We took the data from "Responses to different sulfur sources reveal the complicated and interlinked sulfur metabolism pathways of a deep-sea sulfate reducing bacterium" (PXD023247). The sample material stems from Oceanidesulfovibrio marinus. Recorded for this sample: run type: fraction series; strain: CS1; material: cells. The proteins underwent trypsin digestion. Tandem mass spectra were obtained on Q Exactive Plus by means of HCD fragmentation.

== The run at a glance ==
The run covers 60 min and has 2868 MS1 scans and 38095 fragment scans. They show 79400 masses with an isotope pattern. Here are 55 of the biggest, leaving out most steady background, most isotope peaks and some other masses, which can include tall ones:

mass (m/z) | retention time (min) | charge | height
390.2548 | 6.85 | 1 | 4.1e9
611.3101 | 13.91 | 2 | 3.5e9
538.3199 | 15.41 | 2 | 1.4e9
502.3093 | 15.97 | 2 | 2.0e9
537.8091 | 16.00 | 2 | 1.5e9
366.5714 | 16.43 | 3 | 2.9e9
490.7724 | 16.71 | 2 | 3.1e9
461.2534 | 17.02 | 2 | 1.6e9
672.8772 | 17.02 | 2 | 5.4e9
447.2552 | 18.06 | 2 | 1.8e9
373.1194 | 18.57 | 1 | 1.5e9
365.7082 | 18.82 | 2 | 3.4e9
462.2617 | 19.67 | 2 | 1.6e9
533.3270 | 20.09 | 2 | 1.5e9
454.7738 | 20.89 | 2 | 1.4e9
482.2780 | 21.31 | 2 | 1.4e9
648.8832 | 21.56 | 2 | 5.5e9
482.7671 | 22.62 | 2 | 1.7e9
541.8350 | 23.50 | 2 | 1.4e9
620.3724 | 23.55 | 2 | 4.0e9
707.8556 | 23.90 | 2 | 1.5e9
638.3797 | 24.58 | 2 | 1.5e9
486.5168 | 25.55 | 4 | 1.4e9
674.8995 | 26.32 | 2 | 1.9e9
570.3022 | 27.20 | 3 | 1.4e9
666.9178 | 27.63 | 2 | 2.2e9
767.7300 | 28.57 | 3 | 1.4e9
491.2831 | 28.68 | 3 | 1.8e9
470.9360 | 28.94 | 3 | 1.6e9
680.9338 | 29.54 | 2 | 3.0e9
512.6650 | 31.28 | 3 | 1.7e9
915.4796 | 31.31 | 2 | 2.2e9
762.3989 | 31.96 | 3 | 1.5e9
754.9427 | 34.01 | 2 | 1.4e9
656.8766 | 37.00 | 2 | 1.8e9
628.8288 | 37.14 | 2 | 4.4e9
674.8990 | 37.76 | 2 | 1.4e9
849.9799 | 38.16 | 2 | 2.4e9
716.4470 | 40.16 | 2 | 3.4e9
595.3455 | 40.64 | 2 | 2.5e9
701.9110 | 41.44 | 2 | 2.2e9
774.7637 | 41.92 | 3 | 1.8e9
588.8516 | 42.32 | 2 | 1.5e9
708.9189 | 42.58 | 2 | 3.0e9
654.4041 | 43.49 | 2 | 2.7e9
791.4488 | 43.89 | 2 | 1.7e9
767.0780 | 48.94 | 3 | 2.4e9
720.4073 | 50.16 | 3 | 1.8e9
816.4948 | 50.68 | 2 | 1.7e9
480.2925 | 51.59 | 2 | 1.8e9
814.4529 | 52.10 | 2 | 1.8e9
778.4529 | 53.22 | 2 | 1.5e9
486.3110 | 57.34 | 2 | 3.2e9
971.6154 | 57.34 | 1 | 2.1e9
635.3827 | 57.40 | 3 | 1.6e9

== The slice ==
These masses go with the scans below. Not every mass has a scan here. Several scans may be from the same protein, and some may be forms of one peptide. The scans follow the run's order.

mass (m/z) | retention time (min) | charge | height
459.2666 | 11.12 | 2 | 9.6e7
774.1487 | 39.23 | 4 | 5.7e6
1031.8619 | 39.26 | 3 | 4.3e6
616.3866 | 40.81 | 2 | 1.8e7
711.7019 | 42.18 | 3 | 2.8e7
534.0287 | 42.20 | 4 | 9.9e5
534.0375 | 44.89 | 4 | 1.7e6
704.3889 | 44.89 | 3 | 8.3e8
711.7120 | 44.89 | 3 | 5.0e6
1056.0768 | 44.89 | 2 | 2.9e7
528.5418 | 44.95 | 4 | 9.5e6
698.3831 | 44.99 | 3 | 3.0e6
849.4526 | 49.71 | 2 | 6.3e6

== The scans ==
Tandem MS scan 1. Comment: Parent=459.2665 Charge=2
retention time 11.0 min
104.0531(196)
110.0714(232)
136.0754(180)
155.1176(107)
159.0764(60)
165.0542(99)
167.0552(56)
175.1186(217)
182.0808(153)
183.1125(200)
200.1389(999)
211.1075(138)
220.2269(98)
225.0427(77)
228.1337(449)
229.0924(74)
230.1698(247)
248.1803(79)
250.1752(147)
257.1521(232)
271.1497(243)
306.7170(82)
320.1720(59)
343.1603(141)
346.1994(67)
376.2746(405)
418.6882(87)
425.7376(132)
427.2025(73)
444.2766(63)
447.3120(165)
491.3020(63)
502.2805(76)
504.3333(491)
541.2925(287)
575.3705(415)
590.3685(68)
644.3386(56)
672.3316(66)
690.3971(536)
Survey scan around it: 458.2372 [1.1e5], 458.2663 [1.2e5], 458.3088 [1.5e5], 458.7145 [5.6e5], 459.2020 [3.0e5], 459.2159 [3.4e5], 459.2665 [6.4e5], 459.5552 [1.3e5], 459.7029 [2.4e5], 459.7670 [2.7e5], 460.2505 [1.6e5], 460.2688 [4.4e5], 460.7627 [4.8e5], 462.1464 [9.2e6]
Annotation: 376.2746 (y(1)), 447.3120 (y(2)), 504.3333 (y(3)), 575.3705 (y(4)), 690.3971 (y(5)), 228.1337 (b(2)), 343.1603 (b(3)), 211.1075 (b(2)-NH3), 200.1389 (a(2)), 230.1698 (tag ion)
Candidate: NLDAGAK[TMT6plex]
Match confidence: secure, 98%
From: Pyruvate:ferredoxin oxidoreductase (nifJ, A0ABX6NC80)

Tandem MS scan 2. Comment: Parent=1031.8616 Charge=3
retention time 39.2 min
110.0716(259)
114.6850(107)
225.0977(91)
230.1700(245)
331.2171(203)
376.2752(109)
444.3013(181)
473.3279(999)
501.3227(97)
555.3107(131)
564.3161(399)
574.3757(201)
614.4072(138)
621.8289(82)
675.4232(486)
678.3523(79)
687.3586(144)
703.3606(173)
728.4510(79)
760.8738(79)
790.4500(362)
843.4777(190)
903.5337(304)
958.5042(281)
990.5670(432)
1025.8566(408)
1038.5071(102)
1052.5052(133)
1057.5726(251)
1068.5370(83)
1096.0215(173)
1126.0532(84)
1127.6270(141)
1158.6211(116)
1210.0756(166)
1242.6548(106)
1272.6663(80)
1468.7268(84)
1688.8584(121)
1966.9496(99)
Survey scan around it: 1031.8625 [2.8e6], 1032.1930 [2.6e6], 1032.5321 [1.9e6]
Annotation: 376.2752 (y(1)), 473.3279 (y(2)), 574.3757 (y(3)), 675.4232 (y(4)), 790.4500 (y(5)), 903.5337 (y(6)), 990.5670 (y(7)), 1127.6270 (y(8)), 564.3161 (y(8)++), 1242.6548 (y(9)), 621.8289 (y(9)++), 703.3606 (y(10)++), 760.8738 (y(11)++), 1068.5370 (y(17)++), 1126.0532 (y(18)++), 331.2171 (b(1)), 444.3013 (b(2)), 501.3227 (b(3)), 614.4072 (b(4)), 728.4510 (b(5)), 843.4777 (b(6)), 958.5042 (b(7)), 1057.5726 (b(8)), 1158.6211 (b(9)), 1272.6663 (b(10)), 1688.8584 (b(14)), 1966.9496 (b(16)), 1052.5052 (b(17)++), 1096.0215 (b(18)++), 1210.0756 (b(20)++), 555.3107 (y(8)-H2O++), 1025.8566 (precursor-H2O+++), 225.0977 (HS internal), 110.0716 (imm(H)), 230.1700 (tag ion)
Candidate: [TMT6plex]-TIGINDDVTNTSLDYDHSLDTTPK[TMT6plex]
Match confidence: secure, 99%
From: Pyruvate:ferredoxin oxidoreductase (nifJ, A0ABX6NC80)

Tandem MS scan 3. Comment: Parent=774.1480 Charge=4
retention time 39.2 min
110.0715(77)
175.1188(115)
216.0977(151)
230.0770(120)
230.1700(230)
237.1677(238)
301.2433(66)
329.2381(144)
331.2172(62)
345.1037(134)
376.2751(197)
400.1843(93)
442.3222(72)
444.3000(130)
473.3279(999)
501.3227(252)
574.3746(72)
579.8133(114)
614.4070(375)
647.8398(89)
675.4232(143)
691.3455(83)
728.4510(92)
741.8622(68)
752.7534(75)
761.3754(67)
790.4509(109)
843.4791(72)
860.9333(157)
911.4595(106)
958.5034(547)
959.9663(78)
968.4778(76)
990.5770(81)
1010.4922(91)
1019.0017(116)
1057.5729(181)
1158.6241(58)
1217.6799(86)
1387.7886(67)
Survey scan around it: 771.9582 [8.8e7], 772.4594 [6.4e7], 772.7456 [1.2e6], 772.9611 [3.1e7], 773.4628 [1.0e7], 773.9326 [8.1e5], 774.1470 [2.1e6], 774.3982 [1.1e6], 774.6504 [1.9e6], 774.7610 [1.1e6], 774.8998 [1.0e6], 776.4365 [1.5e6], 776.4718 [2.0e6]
The same neutral mass as scan 2, at another charge and at about the same time. Recurring here: scan 2's b(7), b(8), b(9), y(1), y(2), y(3), y(4) and y(5).
Annotation: 376.2751 (y(1)), 473.3279 (y(2)), 237.1677 (y(2)++), 574.3746 (y(3)), 675.4232 (y(4)), 790.4509 (y(5)), 860.9333 (y(13)++), 911.4595 (y(14)++), 968.4778 (y(15)++), 1019.0017 (y(16)++), 331.2172 (b(1)), 444.3000 (b(2)), 501.3227 (b(3)), 614.4070 (b(4)), 728.4510 (b(5)), 843.4791 (b(6)), 958.5034 (b(7)), 1057.5729 (b(8)), 1158.6241 (b(9)), 959.9663 (y(15)-NH3++), 1010.4922 (y(16)-NH3++), 216.0977 (TN internal), 230.0770 (ND internal), 345.1037 (NDD internal), 400.1843 (GIND internal), 110.0715 (imm(H)), 230.1700 (tag ion)
Candidate: [TMT6plex]-TIGINDDVTNTSLDYDHSLDTTPK[TMT6plex]
Match confidence: secure, 99%
From: Pyruvate:ferredoxin oxidoreductase (nifJ, A0ABX6NC80)

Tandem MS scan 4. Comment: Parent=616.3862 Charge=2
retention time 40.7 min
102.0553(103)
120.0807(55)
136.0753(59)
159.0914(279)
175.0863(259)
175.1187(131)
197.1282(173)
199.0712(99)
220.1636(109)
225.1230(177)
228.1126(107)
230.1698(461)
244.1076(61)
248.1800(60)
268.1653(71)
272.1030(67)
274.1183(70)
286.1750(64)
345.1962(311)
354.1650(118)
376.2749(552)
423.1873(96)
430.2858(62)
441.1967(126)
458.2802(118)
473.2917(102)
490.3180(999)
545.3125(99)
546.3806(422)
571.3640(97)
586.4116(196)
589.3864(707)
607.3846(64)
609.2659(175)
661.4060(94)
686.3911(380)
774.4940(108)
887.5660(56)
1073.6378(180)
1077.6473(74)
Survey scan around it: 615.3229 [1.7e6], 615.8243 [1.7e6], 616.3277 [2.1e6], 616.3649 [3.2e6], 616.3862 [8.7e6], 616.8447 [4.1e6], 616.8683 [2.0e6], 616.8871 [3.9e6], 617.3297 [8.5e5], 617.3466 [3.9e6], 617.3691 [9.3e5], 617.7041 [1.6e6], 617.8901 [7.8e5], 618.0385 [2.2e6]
Annotation: 376.2749 (y(1)), 546.3806 (y(3)), 661.4060 (y(4)), 774.4940 (y(5)), 887.5660 (y(6)), 345.1962 (b(1)), 458.2802 (b(2)), 571.3640 (b(3)), 686.3911 (b(4)), 430.2858 (a(2)), 607.3846 (precursor-H2O++), 230.1698 (tag ion)
Candidate: [TMT6plex]-DILDGIK[TMT6plex]
Match confidence: secure, 98%
From: Pyruvate:ferredoxin oxidoreductase (nifJ, A0ABX6NC80)

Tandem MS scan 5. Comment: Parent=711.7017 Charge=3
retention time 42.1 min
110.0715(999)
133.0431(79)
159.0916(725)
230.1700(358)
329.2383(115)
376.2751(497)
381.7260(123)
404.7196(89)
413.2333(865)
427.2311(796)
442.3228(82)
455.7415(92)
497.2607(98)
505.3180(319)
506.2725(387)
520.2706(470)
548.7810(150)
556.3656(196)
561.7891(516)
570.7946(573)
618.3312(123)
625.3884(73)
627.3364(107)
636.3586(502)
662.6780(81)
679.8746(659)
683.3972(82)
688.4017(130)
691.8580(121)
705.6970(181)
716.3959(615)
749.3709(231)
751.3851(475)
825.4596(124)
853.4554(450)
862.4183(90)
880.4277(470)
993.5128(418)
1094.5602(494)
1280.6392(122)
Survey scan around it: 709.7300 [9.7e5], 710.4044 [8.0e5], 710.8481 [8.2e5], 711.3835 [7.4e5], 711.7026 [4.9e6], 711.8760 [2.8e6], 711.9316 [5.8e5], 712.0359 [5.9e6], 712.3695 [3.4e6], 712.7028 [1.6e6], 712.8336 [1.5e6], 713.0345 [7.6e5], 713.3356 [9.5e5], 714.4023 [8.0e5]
Annotation: 376.2751 (y(1)), 505.3180 (y(2)), 636.3586 (y(3)), 751.3851 (y(4)), 880.4277 (y(5)), 993.5128 (y(6)), 497.2607 (y(6)++), 1094.5602 (y(7)), 1280.6392 (y(8)), 329.2383 (b(1)), 442.3228 (b(2)), 556.3656 (b(3)), 716.3959 (b(4)), 853.4554 (b(5)), 427.2311 (b(5)++), 520.2706 (b(6)++), 570.7946 (b(7)++), 627.3364 (b(8)++), 691.8580 (b(9)++), 749.3709 (b(10)++), 862.4183 (y(5)-H2O), 561.7891 (b(7)-H2O++), 618.3312 (b(8)-H2O++), 688.4017 (a(4)), 825.4596 (a(5)), 705.6970 (precursor-H2O+++), 110.0715 (imm(H)), 133.0431 (imm(C(cam))), 159.0916 (imm(W)), 230.1700 (tag ion)
Candidate: [TMT6plex]-VLNC[Carbamidomethyl]HWTLEDMEK[TMT6plex]
Match confidence: secure, 99%
From: Pyruvate:ferredoxin oxidoreductase (nifJ, A0ABX6NC80)

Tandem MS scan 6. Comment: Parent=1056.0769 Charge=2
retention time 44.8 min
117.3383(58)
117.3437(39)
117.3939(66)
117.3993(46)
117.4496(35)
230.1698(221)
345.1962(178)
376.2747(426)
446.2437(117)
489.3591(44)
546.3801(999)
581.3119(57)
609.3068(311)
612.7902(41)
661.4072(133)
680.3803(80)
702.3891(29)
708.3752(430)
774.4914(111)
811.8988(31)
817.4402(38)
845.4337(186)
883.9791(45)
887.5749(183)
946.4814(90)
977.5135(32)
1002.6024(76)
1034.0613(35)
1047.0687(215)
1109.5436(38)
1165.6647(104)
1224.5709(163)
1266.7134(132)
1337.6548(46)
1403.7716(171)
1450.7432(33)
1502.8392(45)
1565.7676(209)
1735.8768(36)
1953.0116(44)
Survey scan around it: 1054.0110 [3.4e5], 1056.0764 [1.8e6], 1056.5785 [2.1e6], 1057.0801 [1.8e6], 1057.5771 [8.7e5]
Against scan 4, the neutral mass is about 879.38 Da heavier. Shared peaks include scan 4's b(1), y(1), y(3), y(4), y(5) and y(6). Shifted by that mass: that scan's b(2) to 1337.6548 (b(9) here), b(3) to 1450.7432 (b(10) here), b(4) to 1565.7676 (b(11) here).
Annotation: 376.2747 (y(1)), 489.3591 (y(2)), 546.3801 (y(3)), 661.4072 (y(4)), 774.4914 (y(5)), 887.5749 (y(6)), 1002.6024 (y(7)), 1165.6647 (y(8)), 1266.7134 (y(9)), 1403.7716 (y(10)), 702.3891 (y(10)++), 1502.8392 (y(11)), 883.9791 (y(13)++), 345.1962 (b(1)), 446.2437 (b(2)), 609.3068 (b(3)), 708.3752 (b(4)), 845.4337 (b(5)), 946.4814 (b(6)), 1109.5436 (b(7)), 1224.5709 (b(8)), 612.7902 (b(8)++), 1337.6548 (b(9)), 1450.7432 (b(10)), 1565.7676 (b(11)), 811.8988 (b(12)++), 1735.8768 (b(13)), 581.3119 (a(3)), 680.3803 (a(4)), 817.4402 (a(5)), 1047.0687 (precursor-H2O++), 230.1698 (tag ion)
Candidate: [TMT6plex]-DTYVHTYDILDGIK[TMT6plex]
Match confidence: secure, 99%
From: Pyruvate:ferredoxin oxidoreductase (nifJ, A0ABX6NC80)

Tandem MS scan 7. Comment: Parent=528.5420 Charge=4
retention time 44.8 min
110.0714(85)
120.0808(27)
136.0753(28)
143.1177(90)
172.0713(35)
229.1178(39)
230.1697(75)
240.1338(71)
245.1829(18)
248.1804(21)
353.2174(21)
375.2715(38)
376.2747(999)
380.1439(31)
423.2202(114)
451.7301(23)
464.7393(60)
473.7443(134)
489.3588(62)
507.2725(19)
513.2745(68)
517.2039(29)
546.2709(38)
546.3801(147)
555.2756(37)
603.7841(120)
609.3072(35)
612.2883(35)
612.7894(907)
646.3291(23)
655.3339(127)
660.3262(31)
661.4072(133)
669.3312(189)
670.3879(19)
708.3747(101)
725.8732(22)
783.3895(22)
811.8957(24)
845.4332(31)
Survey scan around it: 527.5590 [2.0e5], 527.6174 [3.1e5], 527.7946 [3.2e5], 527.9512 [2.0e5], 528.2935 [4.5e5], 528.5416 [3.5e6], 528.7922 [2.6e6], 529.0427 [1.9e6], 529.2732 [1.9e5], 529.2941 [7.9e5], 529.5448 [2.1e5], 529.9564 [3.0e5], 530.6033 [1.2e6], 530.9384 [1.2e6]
Same neutral mass as scan 6, at another charge and at about the same time. The peaks in common include that scan's b(4), b(5), b(8)++, b(12)++, y(1), y(2), y(3) and y(4).
Annotation: 376.2747 (y(1)), 489.3588 (y(2)), 245.1829 (y(2)++), 546.3801 (y(3)), 661.4072 (y(4)), 609.3072 (b(3)), 708.3747 (b(4)), 845.4332 (b(5)), 423.2202 (b(5)++), 473.7443 (b(6)++), 555.2756 (b(7)++), 612.7894 (b(8)++), 669.3312 (b(9)++), 725.8732 (b(10)++), 783.3895 (b(11)++), 811.8957 (b(12)++), 464.7393 (b(6)-H2O++), 546.2709 (b(7)-H2O++), 603.7841 (b(8)-H2O++), 660.3262 (b(9)-H2O++), 229.1178 (DI internal), 380.1439 (TYD internal), 517.2039 (HTYD internal), 110.0714 (imm(H)), 136.0753 (imm(Y)), 230.1697 (tag ion)
Candidate: [TMT6plex]-DTYVHTYDILDGIK[TMT6plex]
Match confidence: secure, 99%
From: Pyruvate:ferredoxin oxidoreductase (nifJ, A0ABX6NC80)

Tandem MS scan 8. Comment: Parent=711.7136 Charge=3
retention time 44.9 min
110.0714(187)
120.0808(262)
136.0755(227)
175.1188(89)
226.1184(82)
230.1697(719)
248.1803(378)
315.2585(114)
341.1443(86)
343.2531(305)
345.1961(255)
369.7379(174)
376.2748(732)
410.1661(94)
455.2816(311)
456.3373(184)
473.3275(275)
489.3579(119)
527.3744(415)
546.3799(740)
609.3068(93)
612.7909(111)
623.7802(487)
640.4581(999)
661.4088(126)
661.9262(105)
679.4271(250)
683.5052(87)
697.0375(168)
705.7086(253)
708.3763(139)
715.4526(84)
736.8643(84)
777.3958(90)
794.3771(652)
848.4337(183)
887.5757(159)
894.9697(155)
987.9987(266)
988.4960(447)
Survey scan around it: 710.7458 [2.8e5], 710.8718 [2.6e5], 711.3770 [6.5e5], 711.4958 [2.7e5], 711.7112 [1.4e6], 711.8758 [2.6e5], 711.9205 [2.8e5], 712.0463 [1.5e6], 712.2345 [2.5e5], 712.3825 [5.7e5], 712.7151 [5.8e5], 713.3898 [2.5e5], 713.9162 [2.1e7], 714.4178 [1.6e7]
Relative to scan 6, the neutral mass is about 21.98 Da heavier. Recurring here: scan 6's b(1), b(3), b(4), y(1), y(2), y(3), y(4) and y(6). Moved by the same mass, divided by the ion's charge: that scan's b(8)++ to 623.7802, y(13)++ to 894.9697.
Annotation: 376.2748 (y(1)), 489.3579 (y(2)), 546.3799 (y(3)), 661.4088 (y(4)), 887.5757 (y(6)), 894.9697 (y(13)++), 345.1961 (b(1)), 609.3068 (b(3)), 708.3763 (b(4)), 623.7802 (b(8)++), 736.8643 (b(10)++), 794.3771 (b(11)++), 705.7086 (precursor-H2O+++), 110.0714 (imm(H)), 136.0755 (imm(Y)), 230.1697 (tag ion)
Candidate: [TMT6plex]-DTYVHTYDILDGIK[TMT6plex] with a sodium ion in place of a proton (+21.982 Da); the site is not settled
Match confidence: probable, 90%
From: Pyruvate:ferredoxin oxidoreductase (nifJ, A0ABX6NC80)

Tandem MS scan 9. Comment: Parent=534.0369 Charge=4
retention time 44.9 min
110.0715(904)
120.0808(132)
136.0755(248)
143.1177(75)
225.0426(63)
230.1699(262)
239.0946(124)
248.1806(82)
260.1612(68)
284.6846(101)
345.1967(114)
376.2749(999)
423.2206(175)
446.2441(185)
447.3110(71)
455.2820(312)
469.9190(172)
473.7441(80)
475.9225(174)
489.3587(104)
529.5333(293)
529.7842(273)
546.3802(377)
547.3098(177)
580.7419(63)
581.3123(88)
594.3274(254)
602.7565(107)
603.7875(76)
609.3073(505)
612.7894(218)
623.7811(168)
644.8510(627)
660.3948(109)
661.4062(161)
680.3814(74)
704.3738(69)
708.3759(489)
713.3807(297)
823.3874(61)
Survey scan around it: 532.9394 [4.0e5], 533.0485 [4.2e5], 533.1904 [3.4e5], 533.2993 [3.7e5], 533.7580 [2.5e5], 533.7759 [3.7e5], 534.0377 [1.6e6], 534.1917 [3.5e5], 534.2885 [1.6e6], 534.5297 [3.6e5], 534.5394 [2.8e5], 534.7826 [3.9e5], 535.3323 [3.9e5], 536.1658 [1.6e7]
The same neutral mass as scan 8, in a different charge state and at about the same time. A modification may sit on another residue here, which would move the fragments between the two sites. The peaks in common include scan 8's b(1), b(3), b(4), y(1), y(2) and y(3).
Annotation: 376.2749 (y(1)), 489.3587 (y(2)), 546.3802 (y(3)), 455.2820 (y(6)++), 594.3274 (y(8)++), 644.8510 (y(9)++), 713.3807 (y(10)++), 475.9225 (y(10)+++), 345.1967 (b(1)), 446.2441 (b(2)), 609.3073 (b(3)), 708.3759 (b(4)), 423.2206 (b(5)++), 473.7441 (b(6)++), 612.7894 (b(8)++), 704.3738 (y(10)-H2O++), 603.7875 (b(8)-H2O++), 581.3123 (a(3)), 680.3814 (a(4)), 529.5333 (precursor-H2O++++), 529.7842 (precursor-NH3++++), 110.0715 (imm(H)), 136.0755 (imm(Y)), 230.1699 (tag ion)
Candidate: [TMT6plex]-DTYVHTYDILDGIK[TMT6plex], carrying a sodium ion in place of a proton (+21.982 Da) at an undetermined site
Match confidence: probable, 90%
From: Pyruvate:ferredoxin oxidoreductase (nifJ, A0ABX6NC80)

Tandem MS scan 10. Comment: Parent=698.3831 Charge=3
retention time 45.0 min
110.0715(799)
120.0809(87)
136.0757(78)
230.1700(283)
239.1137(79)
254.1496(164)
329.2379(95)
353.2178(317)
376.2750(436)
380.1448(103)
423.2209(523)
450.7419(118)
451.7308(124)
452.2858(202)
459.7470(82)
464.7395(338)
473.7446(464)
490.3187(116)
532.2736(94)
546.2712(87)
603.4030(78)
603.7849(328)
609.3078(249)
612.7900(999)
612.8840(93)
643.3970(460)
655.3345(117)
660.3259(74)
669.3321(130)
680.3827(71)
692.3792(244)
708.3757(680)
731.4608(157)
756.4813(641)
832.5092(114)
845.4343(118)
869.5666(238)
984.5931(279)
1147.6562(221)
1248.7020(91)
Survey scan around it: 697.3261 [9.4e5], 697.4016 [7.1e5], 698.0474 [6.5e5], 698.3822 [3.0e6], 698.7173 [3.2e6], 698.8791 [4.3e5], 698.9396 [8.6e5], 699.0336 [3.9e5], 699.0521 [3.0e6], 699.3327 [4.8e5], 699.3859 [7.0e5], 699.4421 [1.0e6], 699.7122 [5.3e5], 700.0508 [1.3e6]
Against scan 7, this peptide measures about 18.01 Da lighter. Recurring here: that scan's b(3), b(4), b(5), b(5)++, b(6)++, b(8)++, b(9)++ and y(1). Shifted by that mass: scan 7's y(4) to 643.3970.
Annotation: 376.2750 (y(1)), 643.3970 (y(4)), 756.4813 (y(5)), 869.5666 (y(6)), 984.5931 (y(7)), 1147.6562 (y(8)), 1248.7020 (y(9)), 609.3078 (b(3)), 708.3757 (b(4)), 845.4343 (b(5)), 423.2209 (b(5)++), 473.7446 (b(6)++), 612.7900 (b(8)++), 669.3321 (b(9)++), 464.7395 (b(6)-H2O++), 546.2712 (b(7)-H2O++), 603.7849 (b(8)-H2O++), 660.3259 (b(9)-H2O++), 680.3827 (a(4)), 692.3792 (precursor-H2O+++), 239.1137 (HT internal), 380.1448 (TYD internal), 110.0715 (imm(H)), 136.0757 (imm(Y)), 230.1700 (tag ion)
Candidate: [TMT6plex]-DTYVHTYDILD[Dehydrated]GIK[TMT6plex]
Match confidence: probable, 85%
From: Pyruvate:ferredoxin oxidoreductase (nifJ, A0ABX6NC80)

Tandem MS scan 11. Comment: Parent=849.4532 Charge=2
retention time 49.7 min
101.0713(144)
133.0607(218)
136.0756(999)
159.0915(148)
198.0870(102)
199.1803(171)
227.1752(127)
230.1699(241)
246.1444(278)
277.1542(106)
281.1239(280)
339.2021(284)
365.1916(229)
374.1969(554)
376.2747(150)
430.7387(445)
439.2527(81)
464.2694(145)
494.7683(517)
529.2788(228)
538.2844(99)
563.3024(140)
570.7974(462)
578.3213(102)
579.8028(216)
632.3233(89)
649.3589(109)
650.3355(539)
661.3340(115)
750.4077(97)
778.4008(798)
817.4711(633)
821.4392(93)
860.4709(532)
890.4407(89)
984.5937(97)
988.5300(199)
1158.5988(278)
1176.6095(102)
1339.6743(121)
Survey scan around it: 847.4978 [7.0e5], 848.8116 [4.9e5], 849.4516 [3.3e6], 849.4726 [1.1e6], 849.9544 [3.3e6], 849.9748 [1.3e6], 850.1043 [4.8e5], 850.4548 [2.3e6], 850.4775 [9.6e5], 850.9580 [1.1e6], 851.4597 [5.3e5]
Annotation: 133.0607 (y(1)), 246.1444 (y(2)), 563.3024 (b(3)), 650.3355 (b(4)), 860.4709 (b(6)), 988.5300 (b(7)), 1176.6095 (b(9)), 1339.6743 (b(10)), 632.3233 (b(4)-H2O), 1158.5988 (b(9)-H2O), 339.2021 (PIQ internal), 101.0713 (imm(Q)), 136.0756 (imm(Y)), 230.1699 (tag ion)
Candidate: [TMT6plex]-FGESPIQSTYLIN
Match confidence: secure, 99%
From: Pyruvate:ferredoxin oxidoreductase (nifJ, A0ABX6NC80)

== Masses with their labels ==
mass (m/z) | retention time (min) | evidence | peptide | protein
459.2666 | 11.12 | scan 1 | NLDAGAK[TMT6plex] | nifJ
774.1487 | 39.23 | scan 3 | [TMT6plex]-TIGINDDVTNTSLDYDHSLDTTPK[TMT6plex] | nifJ
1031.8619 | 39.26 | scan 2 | [TMT6plex]-TIGINDDVTNTSLDYDHSLDTTPK[TMT6plex] | nifJ
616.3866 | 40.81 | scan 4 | [TMT6plex]-DILDGIK[TMT6plex] | nifJ
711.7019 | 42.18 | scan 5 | [TMT6plex]-VLNC[Carbamidomethyl]HWTLEDMEK[TMT6plex] | nifJ
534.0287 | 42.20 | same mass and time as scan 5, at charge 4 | [TMT6plex]-VLNC[Carbamidomethyl]HWTLEDMEK[TMT6plex] | nifJ
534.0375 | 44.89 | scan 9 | [TMT6plex]-DTYVHTYDILDGIK[TMT6plex] and a sodium ion in place of a proton (+21.982 Da), position not fixed by the fragments | nifJ
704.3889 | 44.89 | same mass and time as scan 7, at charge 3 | [TMT6plex]-DTYVHTYDILDGIK[TMT6plex] | nifJ
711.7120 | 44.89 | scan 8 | [TMT6plex]-DTYVHTYDILDGIK[TMT6plex] + a sodium ion in place of a proton (+21.982 Da) (site open) | nifJ
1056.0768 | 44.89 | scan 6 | [TMT6plex]-DTYVHTYDILDGIK[TMT6plex] | nifJ
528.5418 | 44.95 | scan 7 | [TMT6plex]-DTYVHTYDILDGIK[TMT6plex] | nifJ
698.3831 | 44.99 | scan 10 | [TMT6plex]-DTYVHTYDILD[Dehydrated]GIK[TMT6plex] | nifJ
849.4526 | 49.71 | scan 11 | [TMT6plex]-FGESPIQSTYLIN | nifJ

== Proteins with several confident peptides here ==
- Scans 1, 2, 3, 4, 5, 6, 7, 8, 9, 10 and 11: 6 peptides of Pyruvate:ferredoxin oxidoreductase (nifJ, A0ABX6NC80). These scans cover residues 380-386, 390-413, 468-480, 490-503 and 509-521 of its 1219 residues.